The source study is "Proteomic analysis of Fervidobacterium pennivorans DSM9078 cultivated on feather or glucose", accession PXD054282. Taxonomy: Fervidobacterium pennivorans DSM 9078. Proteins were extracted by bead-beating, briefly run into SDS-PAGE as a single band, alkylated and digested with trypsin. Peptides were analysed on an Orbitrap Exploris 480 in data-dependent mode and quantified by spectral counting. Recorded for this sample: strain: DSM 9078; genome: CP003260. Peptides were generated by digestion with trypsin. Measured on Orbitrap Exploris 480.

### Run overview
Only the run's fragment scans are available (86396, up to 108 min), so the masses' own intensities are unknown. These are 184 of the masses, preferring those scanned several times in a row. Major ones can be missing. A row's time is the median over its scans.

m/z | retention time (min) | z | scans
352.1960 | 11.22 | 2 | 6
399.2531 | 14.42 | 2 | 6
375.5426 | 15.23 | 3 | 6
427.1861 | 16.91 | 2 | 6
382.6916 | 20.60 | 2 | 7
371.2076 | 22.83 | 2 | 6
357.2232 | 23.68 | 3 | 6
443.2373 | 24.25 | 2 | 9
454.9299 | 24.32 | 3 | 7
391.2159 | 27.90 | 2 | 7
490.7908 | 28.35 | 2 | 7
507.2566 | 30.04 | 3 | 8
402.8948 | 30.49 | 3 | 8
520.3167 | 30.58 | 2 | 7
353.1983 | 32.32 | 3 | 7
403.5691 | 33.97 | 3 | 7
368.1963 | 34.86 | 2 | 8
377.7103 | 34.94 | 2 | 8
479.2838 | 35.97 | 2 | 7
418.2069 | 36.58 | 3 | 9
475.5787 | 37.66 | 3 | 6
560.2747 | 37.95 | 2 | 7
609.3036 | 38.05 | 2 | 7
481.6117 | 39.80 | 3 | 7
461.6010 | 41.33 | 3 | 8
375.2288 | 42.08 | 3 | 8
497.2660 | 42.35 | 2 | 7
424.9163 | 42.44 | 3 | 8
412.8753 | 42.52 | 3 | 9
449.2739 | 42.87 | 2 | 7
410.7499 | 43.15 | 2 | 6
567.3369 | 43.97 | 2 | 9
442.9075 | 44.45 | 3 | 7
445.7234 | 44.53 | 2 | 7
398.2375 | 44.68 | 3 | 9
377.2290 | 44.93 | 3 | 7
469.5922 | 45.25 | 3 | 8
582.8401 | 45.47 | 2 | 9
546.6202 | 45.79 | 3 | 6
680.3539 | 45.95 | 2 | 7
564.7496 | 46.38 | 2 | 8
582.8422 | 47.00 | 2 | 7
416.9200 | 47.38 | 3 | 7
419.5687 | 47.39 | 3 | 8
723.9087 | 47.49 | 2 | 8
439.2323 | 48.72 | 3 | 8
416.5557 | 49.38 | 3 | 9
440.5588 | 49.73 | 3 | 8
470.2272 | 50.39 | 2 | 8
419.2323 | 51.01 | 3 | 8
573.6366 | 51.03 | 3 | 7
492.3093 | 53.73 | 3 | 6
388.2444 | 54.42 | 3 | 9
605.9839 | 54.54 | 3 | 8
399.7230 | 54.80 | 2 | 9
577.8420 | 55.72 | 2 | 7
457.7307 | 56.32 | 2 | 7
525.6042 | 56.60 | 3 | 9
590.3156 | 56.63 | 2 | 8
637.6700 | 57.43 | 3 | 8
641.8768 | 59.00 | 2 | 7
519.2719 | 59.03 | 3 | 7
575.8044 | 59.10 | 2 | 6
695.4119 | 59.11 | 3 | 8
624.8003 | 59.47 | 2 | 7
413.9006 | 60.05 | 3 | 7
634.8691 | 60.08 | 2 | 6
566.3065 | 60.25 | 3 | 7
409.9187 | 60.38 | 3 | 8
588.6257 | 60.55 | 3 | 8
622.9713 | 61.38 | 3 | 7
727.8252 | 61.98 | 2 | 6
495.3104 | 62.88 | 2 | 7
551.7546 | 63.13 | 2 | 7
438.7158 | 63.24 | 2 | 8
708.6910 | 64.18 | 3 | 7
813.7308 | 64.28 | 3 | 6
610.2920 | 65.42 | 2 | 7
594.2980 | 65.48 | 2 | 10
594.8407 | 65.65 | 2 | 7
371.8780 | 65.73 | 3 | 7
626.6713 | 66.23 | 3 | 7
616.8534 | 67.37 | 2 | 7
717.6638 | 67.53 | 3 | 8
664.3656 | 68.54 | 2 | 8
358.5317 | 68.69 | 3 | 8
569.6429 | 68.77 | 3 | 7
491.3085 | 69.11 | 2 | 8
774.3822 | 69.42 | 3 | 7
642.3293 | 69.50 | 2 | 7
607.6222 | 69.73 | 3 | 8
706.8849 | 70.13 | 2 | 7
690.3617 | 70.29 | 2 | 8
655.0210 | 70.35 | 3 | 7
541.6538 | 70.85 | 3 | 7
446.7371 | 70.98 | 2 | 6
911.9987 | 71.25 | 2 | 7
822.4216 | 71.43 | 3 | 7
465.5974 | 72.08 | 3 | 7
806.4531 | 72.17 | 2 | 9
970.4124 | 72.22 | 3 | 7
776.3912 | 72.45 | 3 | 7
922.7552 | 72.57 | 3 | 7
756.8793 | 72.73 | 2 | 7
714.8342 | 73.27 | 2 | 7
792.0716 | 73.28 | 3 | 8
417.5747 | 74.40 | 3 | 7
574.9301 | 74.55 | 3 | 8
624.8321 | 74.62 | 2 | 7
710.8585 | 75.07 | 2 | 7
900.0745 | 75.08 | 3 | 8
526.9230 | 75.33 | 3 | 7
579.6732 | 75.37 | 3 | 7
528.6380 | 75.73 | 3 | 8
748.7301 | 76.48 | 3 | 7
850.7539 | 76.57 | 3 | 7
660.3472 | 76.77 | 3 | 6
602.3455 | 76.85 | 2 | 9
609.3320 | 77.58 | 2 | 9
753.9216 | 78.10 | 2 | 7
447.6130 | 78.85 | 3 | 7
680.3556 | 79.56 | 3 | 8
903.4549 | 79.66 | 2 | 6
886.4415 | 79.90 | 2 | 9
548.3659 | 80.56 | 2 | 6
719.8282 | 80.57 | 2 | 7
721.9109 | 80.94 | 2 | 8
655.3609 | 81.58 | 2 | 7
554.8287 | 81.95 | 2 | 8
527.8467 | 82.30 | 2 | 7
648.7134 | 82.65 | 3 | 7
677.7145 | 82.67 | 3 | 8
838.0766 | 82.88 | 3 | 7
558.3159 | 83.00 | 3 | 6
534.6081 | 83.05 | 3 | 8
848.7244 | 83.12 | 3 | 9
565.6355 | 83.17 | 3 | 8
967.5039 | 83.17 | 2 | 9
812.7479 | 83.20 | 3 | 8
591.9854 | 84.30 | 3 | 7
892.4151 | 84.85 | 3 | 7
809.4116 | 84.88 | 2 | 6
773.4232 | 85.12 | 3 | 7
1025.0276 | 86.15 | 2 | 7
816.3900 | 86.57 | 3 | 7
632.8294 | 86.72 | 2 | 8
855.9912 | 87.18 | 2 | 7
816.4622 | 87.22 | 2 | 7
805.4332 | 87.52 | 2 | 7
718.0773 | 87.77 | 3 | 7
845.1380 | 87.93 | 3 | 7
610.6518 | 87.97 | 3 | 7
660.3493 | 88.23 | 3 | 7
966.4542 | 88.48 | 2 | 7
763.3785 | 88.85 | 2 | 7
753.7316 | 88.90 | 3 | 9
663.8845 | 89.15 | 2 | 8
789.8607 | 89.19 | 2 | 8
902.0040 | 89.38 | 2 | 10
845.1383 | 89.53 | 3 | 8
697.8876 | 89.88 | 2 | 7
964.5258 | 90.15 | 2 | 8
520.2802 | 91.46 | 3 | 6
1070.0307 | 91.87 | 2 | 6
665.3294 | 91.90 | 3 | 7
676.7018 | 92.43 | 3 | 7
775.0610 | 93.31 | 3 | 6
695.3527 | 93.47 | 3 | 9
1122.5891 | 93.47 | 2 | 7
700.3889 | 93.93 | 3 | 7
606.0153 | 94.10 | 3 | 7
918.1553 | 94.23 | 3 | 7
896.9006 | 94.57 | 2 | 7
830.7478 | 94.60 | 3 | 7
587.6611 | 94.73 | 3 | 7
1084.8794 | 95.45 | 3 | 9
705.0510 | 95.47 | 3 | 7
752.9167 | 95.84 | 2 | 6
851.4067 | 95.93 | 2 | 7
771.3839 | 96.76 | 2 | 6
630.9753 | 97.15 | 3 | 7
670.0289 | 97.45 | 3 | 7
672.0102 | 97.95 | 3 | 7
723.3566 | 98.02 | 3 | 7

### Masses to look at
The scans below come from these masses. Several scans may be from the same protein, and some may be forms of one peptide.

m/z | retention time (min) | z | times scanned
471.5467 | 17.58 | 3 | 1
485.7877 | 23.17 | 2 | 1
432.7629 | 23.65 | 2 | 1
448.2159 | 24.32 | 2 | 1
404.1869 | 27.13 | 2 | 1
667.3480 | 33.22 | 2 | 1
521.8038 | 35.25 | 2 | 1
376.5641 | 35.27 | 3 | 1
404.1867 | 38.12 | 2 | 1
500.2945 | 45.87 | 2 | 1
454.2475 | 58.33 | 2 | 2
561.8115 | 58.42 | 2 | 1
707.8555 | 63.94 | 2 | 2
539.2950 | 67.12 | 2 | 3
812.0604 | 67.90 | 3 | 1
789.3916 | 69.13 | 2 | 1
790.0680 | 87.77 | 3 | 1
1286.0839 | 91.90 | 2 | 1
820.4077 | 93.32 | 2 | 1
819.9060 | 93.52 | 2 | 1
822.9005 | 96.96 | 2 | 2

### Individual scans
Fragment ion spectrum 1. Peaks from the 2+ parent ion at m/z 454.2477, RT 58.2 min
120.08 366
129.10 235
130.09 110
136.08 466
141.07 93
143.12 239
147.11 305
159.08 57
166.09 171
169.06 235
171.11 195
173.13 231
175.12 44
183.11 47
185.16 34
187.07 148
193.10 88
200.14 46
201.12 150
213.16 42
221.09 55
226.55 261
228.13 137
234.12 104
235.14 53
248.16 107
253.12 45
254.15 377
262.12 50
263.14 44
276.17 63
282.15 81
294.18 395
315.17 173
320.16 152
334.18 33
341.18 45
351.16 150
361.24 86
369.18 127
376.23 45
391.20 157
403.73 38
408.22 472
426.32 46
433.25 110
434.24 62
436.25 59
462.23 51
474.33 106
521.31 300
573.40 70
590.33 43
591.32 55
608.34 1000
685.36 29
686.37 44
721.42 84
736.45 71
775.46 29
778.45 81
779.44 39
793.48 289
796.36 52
Matched peaks: {"F immonium": 120.08, "y1-H2O": 129.10, "y1-NH3": 130.09, "y1": 147.11, "a2": 159.08, "b2-H2O": 169.06, "internal IS-CO": 173.13, "internal IS-H2O": 183.11, "b2": 187.07, "internal LN-CO": 200.14, "internal IS": 201.12, "internal LN": 228.13, "internal NF-CO": 234.12, "internal NF": 262.12, "y2-H2O": 276.17, "b3-H2O": 282.15, "y2": 294.18, "internal SLN": 315.17, "b4-H2O": 369.18, "y3-NH3": 391.20, "y3": 408.22, "internal SLNF": 462.23, "y4": 521.31, "y5-H2O": 590.33, "y5-NH3": 591.32, "y5": 608.34, "y6": 721.42, "y7": 778.45}
Assignment: EGISLNFK (99%)
Another precursor seems to contribute: IGYVLLTK [z=2] - b2 171.11, y2 248.16, b3 334.18, y3 361.24, b4 433.25, y4 474.33, y5 573.40, y6 736.45, y7 793.48

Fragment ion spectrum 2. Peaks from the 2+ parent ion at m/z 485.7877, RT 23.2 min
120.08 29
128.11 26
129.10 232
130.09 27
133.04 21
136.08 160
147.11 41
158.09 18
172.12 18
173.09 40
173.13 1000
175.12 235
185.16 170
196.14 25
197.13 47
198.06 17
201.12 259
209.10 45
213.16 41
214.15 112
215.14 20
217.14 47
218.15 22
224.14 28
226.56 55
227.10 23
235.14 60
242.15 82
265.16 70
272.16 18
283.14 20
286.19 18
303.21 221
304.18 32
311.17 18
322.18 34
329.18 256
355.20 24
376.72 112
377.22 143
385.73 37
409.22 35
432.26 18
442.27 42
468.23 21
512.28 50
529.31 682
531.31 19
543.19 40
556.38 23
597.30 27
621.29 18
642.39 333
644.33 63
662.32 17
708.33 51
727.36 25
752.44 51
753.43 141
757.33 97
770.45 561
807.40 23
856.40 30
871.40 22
Matched peaks: {"y1-NH3": 158.09, "a2": 173.13, "y1": 175.12, "b2": 201.12, "internal IQ-CO": 214.15, "internal PE": 227.10, "internal IQ": 242.15, "y4(2+)": 265.16, "y2-NH3": 286.19, "y2": 303.21, "b3-H2O": 311.17, "b3": 329.18, "internal PEK": 355.20, "y6-H2O(2+)": 376.72, "y6-NH3(2+)": 377.22, "y6(2+)": 385.73, "y3": 432.26, "b4": 442.27, "y4-NH3": 512.28, "y4": 529.31, "y5": 642.39, "y6-H2O": 752.44, "y6-NH3": 753.43, "y6": 770.45}
Assignment: SIQLPEKR (99%)

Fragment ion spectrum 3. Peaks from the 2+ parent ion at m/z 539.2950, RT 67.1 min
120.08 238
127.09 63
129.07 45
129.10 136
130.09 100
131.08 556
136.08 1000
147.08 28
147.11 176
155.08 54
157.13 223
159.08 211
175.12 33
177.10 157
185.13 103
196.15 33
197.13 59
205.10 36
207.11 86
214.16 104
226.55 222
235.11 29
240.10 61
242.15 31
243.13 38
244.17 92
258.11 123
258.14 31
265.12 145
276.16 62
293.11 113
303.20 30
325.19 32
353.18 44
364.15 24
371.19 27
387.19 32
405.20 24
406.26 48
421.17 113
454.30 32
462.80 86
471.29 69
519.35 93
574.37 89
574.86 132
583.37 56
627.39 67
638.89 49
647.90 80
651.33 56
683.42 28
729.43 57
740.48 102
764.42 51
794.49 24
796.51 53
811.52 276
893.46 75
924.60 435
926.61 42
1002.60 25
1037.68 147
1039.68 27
Matched peaks: {"F immonium": 120.08, "y1-H2O": 129.10, "y1-NH3": 130.09, "y1": 147.11, "a2": 157.13, "b2": 185.13, "y2-H2O": 258.14, "y2": 276.16, "y3-H2O": 387.19, "y3": 405.20, "y5": 651.33, "y6": 764.42, "y7": 893.46}
Assignment: ALELFVEEK (99%)
Another precursor seems to contribute: SAYEQILALRPAGVK [z=3] - b2 159.08, y3 303.20, y5 471.29, y6 627.39, y7 740.48, y8 811.52, y9 924.60, y10 1037.68

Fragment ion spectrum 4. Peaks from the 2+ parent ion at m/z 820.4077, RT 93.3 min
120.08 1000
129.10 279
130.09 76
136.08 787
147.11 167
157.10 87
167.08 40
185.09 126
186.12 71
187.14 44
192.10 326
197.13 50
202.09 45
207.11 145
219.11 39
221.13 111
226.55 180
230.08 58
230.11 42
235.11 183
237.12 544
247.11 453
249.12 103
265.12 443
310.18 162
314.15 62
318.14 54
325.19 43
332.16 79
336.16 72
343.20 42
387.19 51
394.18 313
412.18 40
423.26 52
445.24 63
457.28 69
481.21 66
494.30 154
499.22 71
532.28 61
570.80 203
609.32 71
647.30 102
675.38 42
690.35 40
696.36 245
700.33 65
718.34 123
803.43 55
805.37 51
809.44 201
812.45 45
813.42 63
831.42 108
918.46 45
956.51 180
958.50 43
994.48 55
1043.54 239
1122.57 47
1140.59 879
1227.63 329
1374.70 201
Matched peaks: {"F immonium": 120.08, "y1-H2O": 129.10, "y1-NH3": 130.09, "Y immonium": 136.08, "y1": 147.11, "internal SP-CO": 157.10, "internal SP-H2O": 167.08, "internal SP": 185.09, "internal FS-CO": 207.11, "internal TF-CO": 221.13, "internal FS": 235.11, "a2": 237.12, "b2-H2O": 247.11, "internal TF": 249.12, "b2": 265.12, "y2": 310.18, "internal FSP-H2O": 314.15, "internal TFS-H2O": 318.14, "internal FSP": 332.16, "internal TFS": 336.16, "internal LSDA": 387.19, "b3-H2O": 394.18, "b3": 412.18, "y3": 423.26, "internal PSFL": 445.24, "b4-H2O": 481.21, "y4": 494.30, "b4": 499.22, "internal PSFLS": 532.28, "y10(2+)": 570.80, "y5": 609.32, "internal PSFLSD": 647.30, "y6": 696.36, "y7": 809.44, "y8": 956.51, "y9": 1043.54, "y10": 1140.59, "y11": 1227.63, "y12": 1374.70}
Assignment: YTFSPSFLSDALYK as its M+1 isotope (99%)

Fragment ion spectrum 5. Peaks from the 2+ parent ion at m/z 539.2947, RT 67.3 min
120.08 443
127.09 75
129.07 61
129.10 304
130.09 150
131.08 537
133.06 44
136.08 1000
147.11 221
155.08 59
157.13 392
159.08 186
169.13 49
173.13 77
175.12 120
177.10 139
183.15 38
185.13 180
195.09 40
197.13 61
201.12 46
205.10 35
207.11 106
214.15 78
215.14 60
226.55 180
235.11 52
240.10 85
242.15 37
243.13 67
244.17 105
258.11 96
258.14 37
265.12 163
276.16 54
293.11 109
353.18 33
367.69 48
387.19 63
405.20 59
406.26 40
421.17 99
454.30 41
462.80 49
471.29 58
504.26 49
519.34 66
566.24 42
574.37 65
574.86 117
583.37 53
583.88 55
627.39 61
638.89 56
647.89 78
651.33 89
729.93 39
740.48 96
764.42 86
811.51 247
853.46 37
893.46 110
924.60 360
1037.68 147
The same precursor as scan 3 and at about the same time. The peaks in common include that scan's b2, y1, y2, y3, y5, y6 and y7.
Matched peaks: {"F immonium": 120.08, "y1-H2O": 129.10, "y1-NH3": 130.09, "y1": 147.11, "a2": 157.13, "b2": 185.13, "y2-H2O": 258.14, "y2": 276.16, "y3-H2O": 387.19, "y3": 405.20, "y4": 504.26, "y5": 651.33, "y6": 764.42, "y7": 893.46}
Assignment: ALELFVEEK (99%)
Another precursor seems to contribute: SAYEQILALRPAGVK [z=3] - b2 159.08, y5 471.29, y6 627.39, y7 740.48, y8 811.51, y9 924.60, y10 1037.68

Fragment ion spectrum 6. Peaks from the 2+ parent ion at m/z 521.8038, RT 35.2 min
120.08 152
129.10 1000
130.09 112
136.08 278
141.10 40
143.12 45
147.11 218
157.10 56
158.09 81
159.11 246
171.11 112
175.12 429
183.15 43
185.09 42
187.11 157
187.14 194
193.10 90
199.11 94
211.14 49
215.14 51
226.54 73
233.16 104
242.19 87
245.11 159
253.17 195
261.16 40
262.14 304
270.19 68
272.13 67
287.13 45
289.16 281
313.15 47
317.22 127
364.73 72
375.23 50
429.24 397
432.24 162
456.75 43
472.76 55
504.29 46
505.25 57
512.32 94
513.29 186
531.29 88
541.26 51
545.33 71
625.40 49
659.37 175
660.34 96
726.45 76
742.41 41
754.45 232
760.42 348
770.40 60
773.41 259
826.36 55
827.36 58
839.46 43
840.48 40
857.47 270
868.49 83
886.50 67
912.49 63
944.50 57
Matched peaks: {"y1-NH3": 158.09, "y1": 175.12, "b2-NH3": 253.17, "b2": 270.19, "y2-NH3": 272.13, "y2": 289.16, "y7-NH3(2+)": 456.75, "b4": 512.32, "precursor-NH3(2+)": 513.29, "y4": 531.29, "b5": 625.40, "a6": 726.45, "b6": 754.45, "y6": 773.41, "b7": 868.49, "y7-NH3": 912.49}
Assignment: LRLELENR (99%)

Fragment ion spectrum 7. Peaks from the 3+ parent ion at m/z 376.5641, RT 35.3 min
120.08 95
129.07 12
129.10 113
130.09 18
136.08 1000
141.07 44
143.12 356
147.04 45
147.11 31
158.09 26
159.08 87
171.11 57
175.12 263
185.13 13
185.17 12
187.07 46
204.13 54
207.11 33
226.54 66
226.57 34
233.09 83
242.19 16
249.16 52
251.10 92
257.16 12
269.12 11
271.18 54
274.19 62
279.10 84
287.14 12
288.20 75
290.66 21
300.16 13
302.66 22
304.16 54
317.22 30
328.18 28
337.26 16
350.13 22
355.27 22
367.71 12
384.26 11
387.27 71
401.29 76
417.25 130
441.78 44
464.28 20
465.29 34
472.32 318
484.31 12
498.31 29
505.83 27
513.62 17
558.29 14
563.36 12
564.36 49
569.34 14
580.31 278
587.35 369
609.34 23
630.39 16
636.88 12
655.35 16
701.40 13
Matched peaks: {"y1-NH3": 158.09, "y1": 175.12, "b2": 242.19, "y2-NH3": 257.16, "y2": 274.19, "b3-H2O": 337.26, "b3": 355.27, "y3": 387.27, "b4": 484.31, "y4-NH3": 498.31}
Assignment: KLIEEQLVR (85%); else anything else (15%)

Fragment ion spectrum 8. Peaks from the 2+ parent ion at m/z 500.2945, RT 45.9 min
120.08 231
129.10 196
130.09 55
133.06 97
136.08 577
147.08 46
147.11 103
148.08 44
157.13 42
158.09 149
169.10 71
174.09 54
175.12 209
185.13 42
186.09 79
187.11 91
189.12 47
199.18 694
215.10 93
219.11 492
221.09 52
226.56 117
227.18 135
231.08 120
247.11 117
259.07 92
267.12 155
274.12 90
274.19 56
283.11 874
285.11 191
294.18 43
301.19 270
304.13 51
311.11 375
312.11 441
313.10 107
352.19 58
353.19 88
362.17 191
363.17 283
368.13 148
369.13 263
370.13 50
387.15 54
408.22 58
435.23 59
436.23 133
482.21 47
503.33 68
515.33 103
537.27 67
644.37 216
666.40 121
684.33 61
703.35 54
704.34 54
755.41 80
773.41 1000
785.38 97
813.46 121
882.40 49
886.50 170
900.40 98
Against scan 7, this peptide measures about 128.10 Da lighter. Recurring here: that scan's y1 and y2. Shifted by that mass: that scan's b3 to 227.18 (b2 here).
Matched peaks: {"y1-NH3": 158.09, "y1": 175.12, "a2": 199.18, "b2": 227.18, "y2": 274.19, "internal EEQ": 387.15, "y4": 515.33, "y5": 644.37, "y6-H2O": 755.41, "y6": 773.41, "y7": 886.50}
Assignment: LIEEQLVR (99%)
Another precursor seems to contribute: VDTFENFK [z=2] - y1 147.11, b2 215.10, y2 294.18, y3 408.22, y4 537.27, y5 684.33, y6 785.38, y7 900.40

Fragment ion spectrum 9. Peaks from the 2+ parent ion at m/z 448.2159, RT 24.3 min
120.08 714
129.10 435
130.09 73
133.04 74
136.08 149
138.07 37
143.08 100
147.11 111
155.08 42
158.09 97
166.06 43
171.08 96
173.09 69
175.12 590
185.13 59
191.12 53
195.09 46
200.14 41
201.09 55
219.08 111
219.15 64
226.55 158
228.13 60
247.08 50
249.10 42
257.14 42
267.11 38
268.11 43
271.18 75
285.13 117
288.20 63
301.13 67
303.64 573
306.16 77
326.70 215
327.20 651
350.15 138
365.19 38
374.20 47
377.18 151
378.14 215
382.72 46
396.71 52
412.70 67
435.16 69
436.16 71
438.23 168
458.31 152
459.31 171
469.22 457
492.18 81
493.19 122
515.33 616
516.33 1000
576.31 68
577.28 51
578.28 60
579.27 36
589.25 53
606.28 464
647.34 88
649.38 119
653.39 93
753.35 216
Matched peaks: {"F immonium": 120.08, "Y immonium": 136.08, "b2": 143.08, "y1-NH3": 158.09, "y1": 175.12, "y4(2+)": 303.64, "y2": 306.16, "y5(2+)": 377.18, "y6(2+)": 412.70, "y3": 469.22, "y4-NH3": 589.25, "y4": 606.28, "y5": 753.35}
Assignment: AAFHYMR (99%)

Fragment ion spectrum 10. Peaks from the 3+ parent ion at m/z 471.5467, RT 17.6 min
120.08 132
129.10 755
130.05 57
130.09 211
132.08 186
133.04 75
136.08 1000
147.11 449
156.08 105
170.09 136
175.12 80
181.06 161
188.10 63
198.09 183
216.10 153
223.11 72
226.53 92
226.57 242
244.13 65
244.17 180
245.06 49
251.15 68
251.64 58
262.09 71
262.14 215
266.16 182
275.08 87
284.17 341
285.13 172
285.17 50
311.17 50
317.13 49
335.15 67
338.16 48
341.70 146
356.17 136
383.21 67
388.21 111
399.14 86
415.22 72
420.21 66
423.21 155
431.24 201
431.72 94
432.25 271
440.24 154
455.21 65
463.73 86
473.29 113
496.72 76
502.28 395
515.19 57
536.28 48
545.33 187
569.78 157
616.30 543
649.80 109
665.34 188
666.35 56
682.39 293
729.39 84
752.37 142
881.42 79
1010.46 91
Matched peaks: {"F immonium": 120.08, "y1-H2O": 129.10, "y1-NH3": 130.09, "C(cam) immonium": 133.04, "Y immonium": 136.08, "y1": 147.11, "y4(2+)": 251.64, "y2-H2O": 266.16, "b2": 275.08, "y2": 284.17, "internal AFH": 356.17, "y3": 431.24, "y8-H2O(2+)": 496.72, "y4": 502.28, "b4-NH3": 515.19, "y9(2+)": 569.78, "y10(2+)": 649.80, "y5": 665.34, "y6": 752.37, "y7": 881.42, "y8": 1010.46}
Assignment: NC(cam)KEESYAFHK (99%)

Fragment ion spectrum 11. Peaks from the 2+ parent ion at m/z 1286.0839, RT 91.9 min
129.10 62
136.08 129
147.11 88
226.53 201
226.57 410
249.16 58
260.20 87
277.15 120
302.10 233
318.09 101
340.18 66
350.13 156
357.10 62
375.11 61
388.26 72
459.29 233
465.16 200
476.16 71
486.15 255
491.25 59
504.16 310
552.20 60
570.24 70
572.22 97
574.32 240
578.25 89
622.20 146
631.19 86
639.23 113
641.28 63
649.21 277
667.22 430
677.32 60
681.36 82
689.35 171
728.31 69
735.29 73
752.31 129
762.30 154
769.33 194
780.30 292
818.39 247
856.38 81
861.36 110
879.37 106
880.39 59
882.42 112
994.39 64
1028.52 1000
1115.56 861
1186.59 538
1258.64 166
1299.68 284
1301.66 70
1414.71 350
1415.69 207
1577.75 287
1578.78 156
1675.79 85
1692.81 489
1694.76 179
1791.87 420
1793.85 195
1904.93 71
Matched peaks: {"y1-H2O": 129.10, "Y immonium": 136.08, "y1": 147.11, "internal YI-CO": 249.16, "y2": 260.20, "internal YI": 277.15, "internal DGE": 302.10, "b3": 318.09, "internal PIE": 340.18, "internal GEY": 350.13, "b4-H2O": 357.10, "b4": 375.11, "y3": 388.26, "y4": 459.29, "internal DGEY": 465.16, "a5": 476.16, "b5-H2O": 486.15, "internal YIVD": 491.25, "b5": 504.16, "internal PIEDD": 570.24, "y5": 574.32, "internal PIEDDA": 641.28, "b6-H2O": 649.21, "b6": 667.22, "y6": 689.35, "a7": 752.31, "b7-H2O": 762.30, "b7": 780.30, "y7": 818.39, "b8-H2O": 861.36, "b8": 879.37, "b9": 994.39, "y9": 1028.52, "y10": 1115.56, "y11": 1186.59, "y12": 1299.68, "y13": 1414.71, "y14": 1577.75, "y15-NH3": 1675.79, "y15": 1692.81, "y16": 1791.87, "y17": 1904.93}
Assignment: SDDGEYIVDYDLASPIEDDAQLK (99%)

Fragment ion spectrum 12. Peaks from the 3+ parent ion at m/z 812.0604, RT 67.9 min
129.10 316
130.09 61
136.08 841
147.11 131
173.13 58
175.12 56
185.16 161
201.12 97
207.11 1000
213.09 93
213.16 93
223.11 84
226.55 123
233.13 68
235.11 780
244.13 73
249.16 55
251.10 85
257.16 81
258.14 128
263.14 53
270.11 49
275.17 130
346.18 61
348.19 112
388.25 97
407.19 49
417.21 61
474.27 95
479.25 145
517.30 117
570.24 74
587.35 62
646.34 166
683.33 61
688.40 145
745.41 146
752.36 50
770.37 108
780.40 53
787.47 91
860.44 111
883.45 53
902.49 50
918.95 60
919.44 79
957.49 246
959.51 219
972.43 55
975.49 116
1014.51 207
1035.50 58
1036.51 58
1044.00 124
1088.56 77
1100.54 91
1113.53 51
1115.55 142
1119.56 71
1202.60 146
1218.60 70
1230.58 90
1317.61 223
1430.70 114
Matched peaks: {"y1-H2O": 129.10, "y1-NH3": 130.09, "Y immonium": 136.08, "y1": 147.11, "internal LS-CO": 173.13, "internal LS": 201.12, "a2": 207.11, "internal PD": 213.09, "internal SY-CO": 223.11, "b2": 235.11, "internal DK": 244.13, "internal SY": 251.10, "y2-H2O": 257.16, "y2-NH3": 258.14, "internal GPD": 270.11, "y2": 275.17, "b3": 348.19, "y3": 388.25, "b4-H2O": 417.21, "y8(2+)": 479.25, "y4": 517.30, "internal PDVEE": 570.24, "y5": 646.34, "y6": 745.41, "y7": 860.44, "y16(2+)": 918.95, "y16(2+) isotope": 919.44, "y8": 957.49, "y9": 1014.51, "y18(2+)": 1044.00, "y19(2+)": 1100.54, "y10": 1115.55, "y11": 1230.58, "y12": 1317.61, "y13": 1430.70}
Assignment: AYLSYYDKLSDTGPDVEEIQK (99%)

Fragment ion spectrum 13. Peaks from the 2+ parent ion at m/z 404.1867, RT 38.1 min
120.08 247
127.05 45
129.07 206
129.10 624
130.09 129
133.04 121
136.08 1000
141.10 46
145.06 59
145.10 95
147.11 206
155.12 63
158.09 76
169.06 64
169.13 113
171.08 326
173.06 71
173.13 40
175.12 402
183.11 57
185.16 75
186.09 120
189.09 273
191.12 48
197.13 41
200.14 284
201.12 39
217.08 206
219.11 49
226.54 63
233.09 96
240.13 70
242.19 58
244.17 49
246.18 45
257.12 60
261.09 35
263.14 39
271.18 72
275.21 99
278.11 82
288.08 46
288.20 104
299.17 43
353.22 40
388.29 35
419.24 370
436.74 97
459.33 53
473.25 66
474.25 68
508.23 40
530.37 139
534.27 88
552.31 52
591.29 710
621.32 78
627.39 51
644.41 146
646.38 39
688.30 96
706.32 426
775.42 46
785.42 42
Matched peaks: {"a2": 145.06, "y1-NH3": 158.09, "b2": 173.06, "y1": 175.12, "y2-NH3": 271.18, "y2": 288.20, "y3": 419.24}
Assignment: DGESMLR (85%); else anything else (15%)

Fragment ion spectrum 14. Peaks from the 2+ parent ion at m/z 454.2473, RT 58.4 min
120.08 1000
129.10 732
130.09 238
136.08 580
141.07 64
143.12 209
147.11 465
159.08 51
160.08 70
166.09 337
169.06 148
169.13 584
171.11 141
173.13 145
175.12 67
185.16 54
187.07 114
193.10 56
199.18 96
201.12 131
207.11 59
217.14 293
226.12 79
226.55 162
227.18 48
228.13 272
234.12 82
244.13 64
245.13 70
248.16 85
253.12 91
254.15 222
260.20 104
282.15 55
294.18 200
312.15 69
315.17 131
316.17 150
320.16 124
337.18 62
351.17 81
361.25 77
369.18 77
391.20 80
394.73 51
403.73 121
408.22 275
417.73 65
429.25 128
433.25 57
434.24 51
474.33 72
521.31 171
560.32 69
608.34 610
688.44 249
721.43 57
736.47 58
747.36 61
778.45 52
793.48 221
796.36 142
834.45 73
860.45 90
The same precursor as scan 1 and at about the same time. The peaks in common include scan 1's b2, y1, y2, y3, y4, y5, y6 and y7.
Matched peaks: {"F immonium": 120.08, "y1-H2O": 129.10, "y1-NH3": 130.09, "y1": 147.11, "a2": 159.08, "b2-H2O": 169.06, "b2": 187.07, "b3-H2O": 282.15, "y2": 294.18, "internal SLN": 315.17, "b4-H2O": 369.18, "y3-NH3": 391.20, "y3": 408.22, "y4": 521.31, "y5": 608.34, "y6": 721.43, "y7": 778.45}
Assignment: EGISLNFK (99%)
Another precursor seems to contribute: IGYVLLTK [z=2] - b2 171.11, y2 248.16, y3 361.25, b4 433.25, y4 474.33, y7 793.48

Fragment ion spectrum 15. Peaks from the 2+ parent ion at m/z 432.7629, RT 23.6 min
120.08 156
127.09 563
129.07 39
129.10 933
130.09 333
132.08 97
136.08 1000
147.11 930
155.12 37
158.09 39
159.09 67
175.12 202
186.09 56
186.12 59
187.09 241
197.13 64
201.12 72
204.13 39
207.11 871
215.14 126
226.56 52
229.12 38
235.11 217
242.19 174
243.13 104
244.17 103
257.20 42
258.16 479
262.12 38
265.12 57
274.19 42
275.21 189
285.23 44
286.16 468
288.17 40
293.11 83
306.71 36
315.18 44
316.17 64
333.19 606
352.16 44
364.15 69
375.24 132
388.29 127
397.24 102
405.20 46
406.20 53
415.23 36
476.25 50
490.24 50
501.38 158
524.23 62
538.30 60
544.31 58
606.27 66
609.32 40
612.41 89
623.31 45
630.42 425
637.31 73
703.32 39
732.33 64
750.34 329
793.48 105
Matched peaks: {"y1-H2O": 129.10, "y1-NH3": 130.09, "Y immonium": 136.08, "y1": 147.11, "a2": 207.11, "internal EI-CO": 215.14, "b2": 235.11, "internal LK": 242.19, "internal EI": 243.13, "y2-H2O": 257.20, "internal YE-CO": 265.12, "y2": 275.21, "internal YE": 293.11, "y5-H2O(2+)": 306.71, "b3": 364.15, "y3": 388.29, "y6(2+)": 397.24, "internal YEI": 406.20, "y4": 501.38, "y5-H2O": 612.41, "y5": 630.42, "y6": 793.48}
Assignment: AYEILKK (95%)

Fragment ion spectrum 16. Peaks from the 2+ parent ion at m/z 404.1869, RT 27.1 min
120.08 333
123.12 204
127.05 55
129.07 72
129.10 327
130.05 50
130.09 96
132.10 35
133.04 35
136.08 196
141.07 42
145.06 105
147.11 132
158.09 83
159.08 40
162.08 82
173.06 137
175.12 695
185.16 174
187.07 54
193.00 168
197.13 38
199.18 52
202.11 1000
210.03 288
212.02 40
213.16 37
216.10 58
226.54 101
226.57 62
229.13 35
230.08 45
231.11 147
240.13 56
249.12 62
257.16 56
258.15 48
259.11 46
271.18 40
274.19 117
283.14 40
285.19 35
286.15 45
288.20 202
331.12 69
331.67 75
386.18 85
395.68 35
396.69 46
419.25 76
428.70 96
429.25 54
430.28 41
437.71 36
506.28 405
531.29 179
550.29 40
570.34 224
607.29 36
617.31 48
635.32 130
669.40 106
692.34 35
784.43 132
Same precursor as scan 13, but 11 min earlier. Shared peaks include scan 13's b2, y1, y2 and y3.
Matched peaks: {"a2": 145.06, "y1-NH3": 158.09, "b2": 173.06, "y1": 175.12, "y2-NH3": 271.18, "y2": 288.20, "y3": 419.25, "y4": 506.28, "y5-H2O": 617.31, "y5": 635.32, "y6": 692.34}
Assignment: DGESMLR (99%)

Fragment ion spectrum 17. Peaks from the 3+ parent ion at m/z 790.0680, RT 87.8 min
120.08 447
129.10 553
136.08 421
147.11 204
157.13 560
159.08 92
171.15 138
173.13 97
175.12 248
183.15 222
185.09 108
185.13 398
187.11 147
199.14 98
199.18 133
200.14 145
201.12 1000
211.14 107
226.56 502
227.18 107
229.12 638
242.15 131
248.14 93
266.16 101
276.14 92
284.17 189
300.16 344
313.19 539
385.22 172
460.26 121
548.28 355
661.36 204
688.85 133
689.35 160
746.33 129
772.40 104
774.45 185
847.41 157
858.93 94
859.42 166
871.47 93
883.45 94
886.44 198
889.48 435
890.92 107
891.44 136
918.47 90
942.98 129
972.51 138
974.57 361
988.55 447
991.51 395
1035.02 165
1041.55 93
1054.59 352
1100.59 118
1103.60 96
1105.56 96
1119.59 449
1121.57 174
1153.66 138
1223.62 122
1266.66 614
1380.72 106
Matched peaks: {"y1-H2O": 129.10, "y1": 147.11, "y2-H2O": 200.14, "a2": 201.12, "b2": 229.12, "b3": 300.16, "internal AQL": 313.19, "y6": 746.33, "y7": 859.42, "y15(2+)": 886.44, "y16(2+)": 942.98, "y8": 972.51, "y17(2+)": 991.51, "y18(2+)": 1035.02, "y9": 1100.59}
Assignment: DLASPIEDDAQLKLIHEMMAK (99%)

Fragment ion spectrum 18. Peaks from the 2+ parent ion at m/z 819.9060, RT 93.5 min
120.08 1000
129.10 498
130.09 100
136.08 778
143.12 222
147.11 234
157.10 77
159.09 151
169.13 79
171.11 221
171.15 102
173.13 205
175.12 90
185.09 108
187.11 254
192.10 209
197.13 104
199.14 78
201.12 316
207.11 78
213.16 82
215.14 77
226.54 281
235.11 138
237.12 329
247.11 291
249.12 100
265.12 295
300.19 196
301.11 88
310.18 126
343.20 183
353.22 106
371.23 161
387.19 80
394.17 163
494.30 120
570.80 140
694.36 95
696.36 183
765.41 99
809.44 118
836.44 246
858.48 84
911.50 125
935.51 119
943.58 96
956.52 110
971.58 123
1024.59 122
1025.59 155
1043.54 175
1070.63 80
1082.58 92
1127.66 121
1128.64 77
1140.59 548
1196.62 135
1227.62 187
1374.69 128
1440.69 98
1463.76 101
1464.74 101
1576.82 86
Matched peaks: {"F immonium": 120.08, "y1-H2O": 129.10, "y1-NH3": 130.09, "Y immonium": 136.08, "y1": 147.11, "internal SP-CO": 157.10, "internal LS-CO": 173.13, "internal SP": 185.09, "internal LS": 201.12, "internal FS-CO": 207.11, "internal FS": 235.11, "a2": 237.12, "b2-H2O": 247.11, "internal TF": 249.12, "b2": 265.12, "y2": 310.18, "internal LSDA": 387.19, "b3-H2O": 394.17, "y4": 494.30, "y10(2+)": 570.80, "y6": 696.36, "y7": 809.44, "y8": 956.52, "y9": 1043.54, "y10": 1140.59, "y11": 1227.62, "y12": 1374.69}
Assignment: YTFSPSFLSDALYK (99%)

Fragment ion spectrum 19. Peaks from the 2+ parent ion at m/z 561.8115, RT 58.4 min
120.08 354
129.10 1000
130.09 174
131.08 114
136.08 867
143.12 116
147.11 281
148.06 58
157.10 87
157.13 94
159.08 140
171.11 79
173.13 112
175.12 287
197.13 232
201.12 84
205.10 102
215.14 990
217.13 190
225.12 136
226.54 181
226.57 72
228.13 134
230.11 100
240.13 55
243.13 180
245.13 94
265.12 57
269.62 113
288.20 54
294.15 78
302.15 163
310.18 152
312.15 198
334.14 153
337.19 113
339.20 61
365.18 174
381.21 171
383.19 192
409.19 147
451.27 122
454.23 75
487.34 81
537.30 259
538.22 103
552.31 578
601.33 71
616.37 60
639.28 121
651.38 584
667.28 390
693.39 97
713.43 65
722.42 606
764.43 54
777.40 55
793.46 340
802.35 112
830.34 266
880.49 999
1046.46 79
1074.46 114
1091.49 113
Matched peaks: {"internal SA-CO": 131.08, "Y immonium": 136.08, "internal AV-CO": 143.12, "internal SA": 159.08, "internal AV": 171.11, "internal LS-CO": 173.13, "y1": 175.12, "internal LS": 201.12, "a2": 215.14, "b2-H2O": 225.12, "internal SAA": 230.11, "b2": 243.13, "internal TY": 265.12, "y2": 288.20, "b3-H2O": 312.15, "b4-H2O": 383.19, "y3": 451.27, "b5-H2O": 454.23, "y4": 552.31, "y5": 651.38, "y6": 722.42, "y7": 793.46, "y8": 880.49}
Assignment: ELSAAVTYLR (99%)

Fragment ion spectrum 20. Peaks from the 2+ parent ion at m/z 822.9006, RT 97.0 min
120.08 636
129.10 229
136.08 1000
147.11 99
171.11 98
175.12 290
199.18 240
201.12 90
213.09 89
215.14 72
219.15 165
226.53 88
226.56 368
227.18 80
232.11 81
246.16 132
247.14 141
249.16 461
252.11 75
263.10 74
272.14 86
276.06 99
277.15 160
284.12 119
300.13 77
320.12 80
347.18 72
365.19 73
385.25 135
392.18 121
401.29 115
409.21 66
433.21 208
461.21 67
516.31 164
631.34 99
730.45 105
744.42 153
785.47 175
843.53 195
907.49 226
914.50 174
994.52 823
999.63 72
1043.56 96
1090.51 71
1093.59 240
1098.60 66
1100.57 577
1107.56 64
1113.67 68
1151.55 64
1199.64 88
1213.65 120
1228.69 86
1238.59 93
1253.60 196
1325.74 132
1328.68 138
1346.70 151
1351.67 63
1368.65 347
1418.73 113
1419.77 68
Matched peaks: {"Y immonium": 136.08, "y1": 175.12, "a2": 249.16, "b2": 277.15, "b3": 392.18, "y3": 401.29, "y4": 516.31, "y5": 631.34, "y6": 744.42, "y7": 907.49, "y8": 994.52, "y9": 1093.59, "y11": 1368.65}
Assignment: YLDC(cam)VSYIDDILR (99%)
Another precursor seems to contribute: LGFDIGEEGPVFPLR [z=2] - b2 171.11, y3 385.25, b4 433.21, y7 785.47, y8 914.50, y10 1100.57, y11 1213.65, y12 1328.68

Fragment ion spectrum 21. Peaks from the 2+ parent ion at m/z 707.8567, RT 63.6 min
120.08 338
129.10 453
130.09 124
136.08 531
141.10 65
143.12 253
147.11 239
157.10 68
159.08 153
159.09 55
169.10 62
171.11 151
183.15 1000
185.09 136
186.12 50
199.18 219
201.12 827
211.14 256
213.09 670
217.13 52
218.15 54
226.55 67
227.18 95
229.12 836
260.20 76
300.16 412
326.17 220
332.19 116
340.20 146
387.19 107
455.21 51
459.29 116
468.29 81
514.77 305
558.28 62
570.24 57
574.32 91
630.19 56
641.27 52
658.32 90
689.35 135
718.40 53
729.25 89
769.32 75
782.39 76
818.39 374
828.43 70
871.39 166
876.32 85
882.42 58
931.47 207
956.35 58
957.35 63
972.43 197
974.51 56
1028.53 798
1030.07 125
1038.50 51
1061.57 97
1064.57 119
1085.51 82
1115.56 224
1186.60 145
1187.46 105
Against scan 17, this peptide measures about 953.48 Da lighter. Recurring here: that scan's b2, b3 and y1. Moved by the same mass, divided by the ion's charge: scan 17's y17(2+) to 514.77 (y9(2+) here), y18(2+) to 558.28 (y10(2+) here).
Matched peaks: {"y1-H2O": 129.10, "y1-NH3": 130.09, "y1": 147.11, "internal SP-CO": 157.10, "internal AS": 159.08, "internal PI-CO": 183.15, "internal SP": 185.09, "a2": 201.12, "internal PI": 211.14, "b2": 229.12, "y2": 260.20, "b3": 300.16, "b4": 387.19, "internal PIED": 455.21, "y4": 459.29, "y9(2+)": 514.77, "y10(2+)": 558.28, "internal PIEDD": 570.24, "y5": 574.32, "y6": 689.35, "y7": 818.39, "y8": 931.47, "y9": 1028.53, "y10": 1115.56, "y11": 1186.60}
Assignment: DLASPIEDDAQLK (99%)

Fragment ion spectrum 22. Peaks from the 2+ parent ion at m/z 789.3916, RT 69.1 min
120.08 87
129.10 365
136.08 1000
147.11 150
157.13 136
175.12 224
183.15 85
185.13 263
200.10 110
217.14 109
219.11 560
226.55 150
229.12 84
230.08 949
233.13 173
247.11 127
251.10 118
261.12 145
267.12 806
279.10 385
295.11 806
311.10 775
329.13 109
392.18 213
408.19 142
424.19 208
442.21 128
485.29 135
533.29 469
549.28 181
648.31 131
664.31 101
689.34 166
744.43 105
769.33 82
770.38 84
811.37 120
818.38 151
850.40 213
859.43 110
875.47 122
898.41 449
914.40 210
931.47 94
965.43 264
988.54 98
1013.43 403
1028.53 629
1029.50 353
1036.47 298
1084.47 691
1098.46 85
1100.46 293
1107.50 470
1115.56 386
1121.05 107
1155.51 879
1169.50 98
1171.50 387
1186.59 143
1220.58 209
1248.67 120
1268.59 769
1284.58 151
Compared with scan 21, this peptide measures about 163.07 Da heavier. Recurring here: scan 21's y1, y7, y8, y9, y10 and y11. Moved by the same mass: that scan's b2 to 392.18 (b3 here).
Matched peaks: {"y1-H2O": 129.10, "Y immonium": 136.08, "y1": 147.11, "a2": 251.10, "b2": 279.10, "b3": 392.18, "y10-H2O(2+)": 549.28, "y7": 818.38, "y8": 931.47, "y9": 1028.53, "y10": 1115.56, "y11": 1186.59}
Assignment: YDLASPIEDDAQLK (99%)

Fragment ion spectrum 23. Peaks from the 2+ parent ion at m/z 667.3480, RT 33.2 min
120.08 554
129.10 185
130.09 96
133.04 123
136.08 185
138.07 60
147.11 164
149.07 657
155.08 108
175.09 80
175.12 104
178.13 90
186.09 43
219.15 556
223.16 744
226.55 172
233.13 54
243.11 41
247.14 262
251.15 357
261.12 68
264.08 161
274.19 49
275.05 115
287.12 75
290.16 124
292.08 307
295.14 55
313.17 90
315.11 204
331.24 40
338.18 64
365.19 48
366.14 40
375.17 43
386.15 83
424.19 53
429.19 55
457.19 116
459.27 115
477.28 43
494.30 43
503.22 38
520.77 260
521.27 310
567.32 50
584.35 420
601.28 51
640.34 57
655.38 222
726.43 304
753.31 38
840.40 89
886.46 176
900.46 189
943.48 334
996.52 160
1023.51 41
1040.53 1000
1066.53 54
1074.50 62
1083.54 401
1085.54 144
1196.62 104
Matched peaks: {"y1-H2O": 129.10, "y1-NH3": 130.09, "Y immonium": 136.08, "y1": 147.11, "a2": 223.16, "b2": 251.15, "y3": 331.24, "b3": 338.18, "internal PYN": 375.17, "y4": 494.30, "internal PYNQ": 503.22, "b7": 840.40, "y8": 996.52, "y9-NH3": 1066.53, "b9": 1074.50, "y9": 1083.54, "y10": 1196.62}
Assignment: HISPYNQYALK (99%)
Another precursor seems to contribute: MC(cam)PGC(cam)AAPNVVR [z=2] - y1 175.12, y2 274.19, b2 292.08, y5 584.35, y6 655.38, y7 726.43, y8 886.46, y9 943.48, y10 1040.53

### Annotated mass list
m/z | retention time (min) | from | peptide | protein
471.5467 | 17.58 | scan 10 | NC(cam)KEESYAFHK | Diguanylate cyclase (GGDEF) domain-containing protein (H9UBK9)
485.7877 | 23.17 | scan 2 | SIQLPEKR | Diguanylate cyclase (GGDEF) domain-containing protein (H9UBK9)
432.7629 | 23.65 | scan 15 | AYEILKK | Diguanylate cyclase (GGDEF) domain-containing protein (H9UBK9)
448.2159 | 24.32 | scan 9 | AAFHYMR | Diguanylate cyclase (GGDEF) domain-containing protein (H9UBK9)
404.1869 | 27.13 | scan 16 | DGESMLR | Diguanylate cyclase (GGDEF) domain-containing protein (H9UBK9)
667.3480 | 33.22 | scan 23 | HISPYNQYALK | Diguanylate cyclase (GGDEF) domain-containing protein (H9UBK9)
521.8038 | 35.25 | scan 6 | LRLELENR | Diguanylate cyclase (GGDEF) domain-containing protein (H9UBK9)
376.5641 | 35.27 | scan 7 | KLIEEQLVR | Diguanylate cyclase (GGDEF) domain-containing protein (H9UBK9)
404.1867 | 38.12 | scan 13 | DGESMLR | Diguanylate cyclase (GGDEF) domain-containing protein (H9UBK9)
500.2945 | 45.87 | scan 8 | LIEEQLVR | Diguanylate cyclase (GGDEF) domain-containing protein (H9UBK9)
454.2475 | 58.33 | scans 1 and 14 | EGISLNFK | Diguanylate cyclase (GGDEF) domain-containing protein (H9UBK9)
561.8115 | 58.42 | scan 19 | ELSAAVTYLR | Diguanylate cyclase (GGDEF) domain-containing protein (H9UBK9)
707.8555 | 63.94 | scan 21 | DLASPIEDDAQLK | Diguanylate cyclase (GGDEF) domain-containing protein (H9UBK9)
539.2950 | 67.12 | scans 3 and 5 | ALELFVEEK | Diguanylate cyclase (GGDEF) domain-containing protein (H9UBK9)
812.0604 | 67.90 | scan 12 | AYLSYYDKLSDTGPDVEEIQK | Diguanylate cyclase (GGDEF) domain-containing protein (H9UBK9)
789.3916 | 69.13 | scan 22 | YDLASPIEDDAQLK | Diguanylate cyclase (GGDEF) domain-containing protein (H9UBK9)
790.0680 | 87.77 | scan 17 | DLASPIEDDAQLKLIHEMMAK | Diguanylate cyclase (GGDEF) domain-containing protein (H9UBK9)
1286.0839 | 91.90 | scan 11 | SDDGEYIVDYDLASPIEDDAQLK | Diguanylate cyclase (GGDEF) domain-containing protein (H9UBK9)
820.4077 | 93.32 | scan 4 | YTFSPSFLSDALYK as its M+1 isotope | Diguanylate cyclase (GGDEF) domain-containing protein (H9UBK9)
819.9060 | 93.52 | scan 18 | YTFSPSFLSDALYK | Diguanylate cyclase (GGDEF) domain-containing protein (H9UBK9)
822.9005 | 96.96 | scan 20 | YLDC(cam)VSYIDDILR | Diguanylate cyclase (GGDEF) domain-containing protein (H9UBK9)

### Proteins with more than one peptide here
- Scans 1, 2, 3, 4, 5, 6, 7, 8, 9, 10, 11, 12, 13, 14, 15, 16, 17, 18, 19, 20, 21, 22 and 23: 19 peptides of Diguanylate cyclase (GGDEF) domain-containing protein (Ferpe_0785, H9UBK9). These scans cover residues 396-442, 447-464, 468-477, 486-541, 548-569 and 588-608 of its 1226 residues.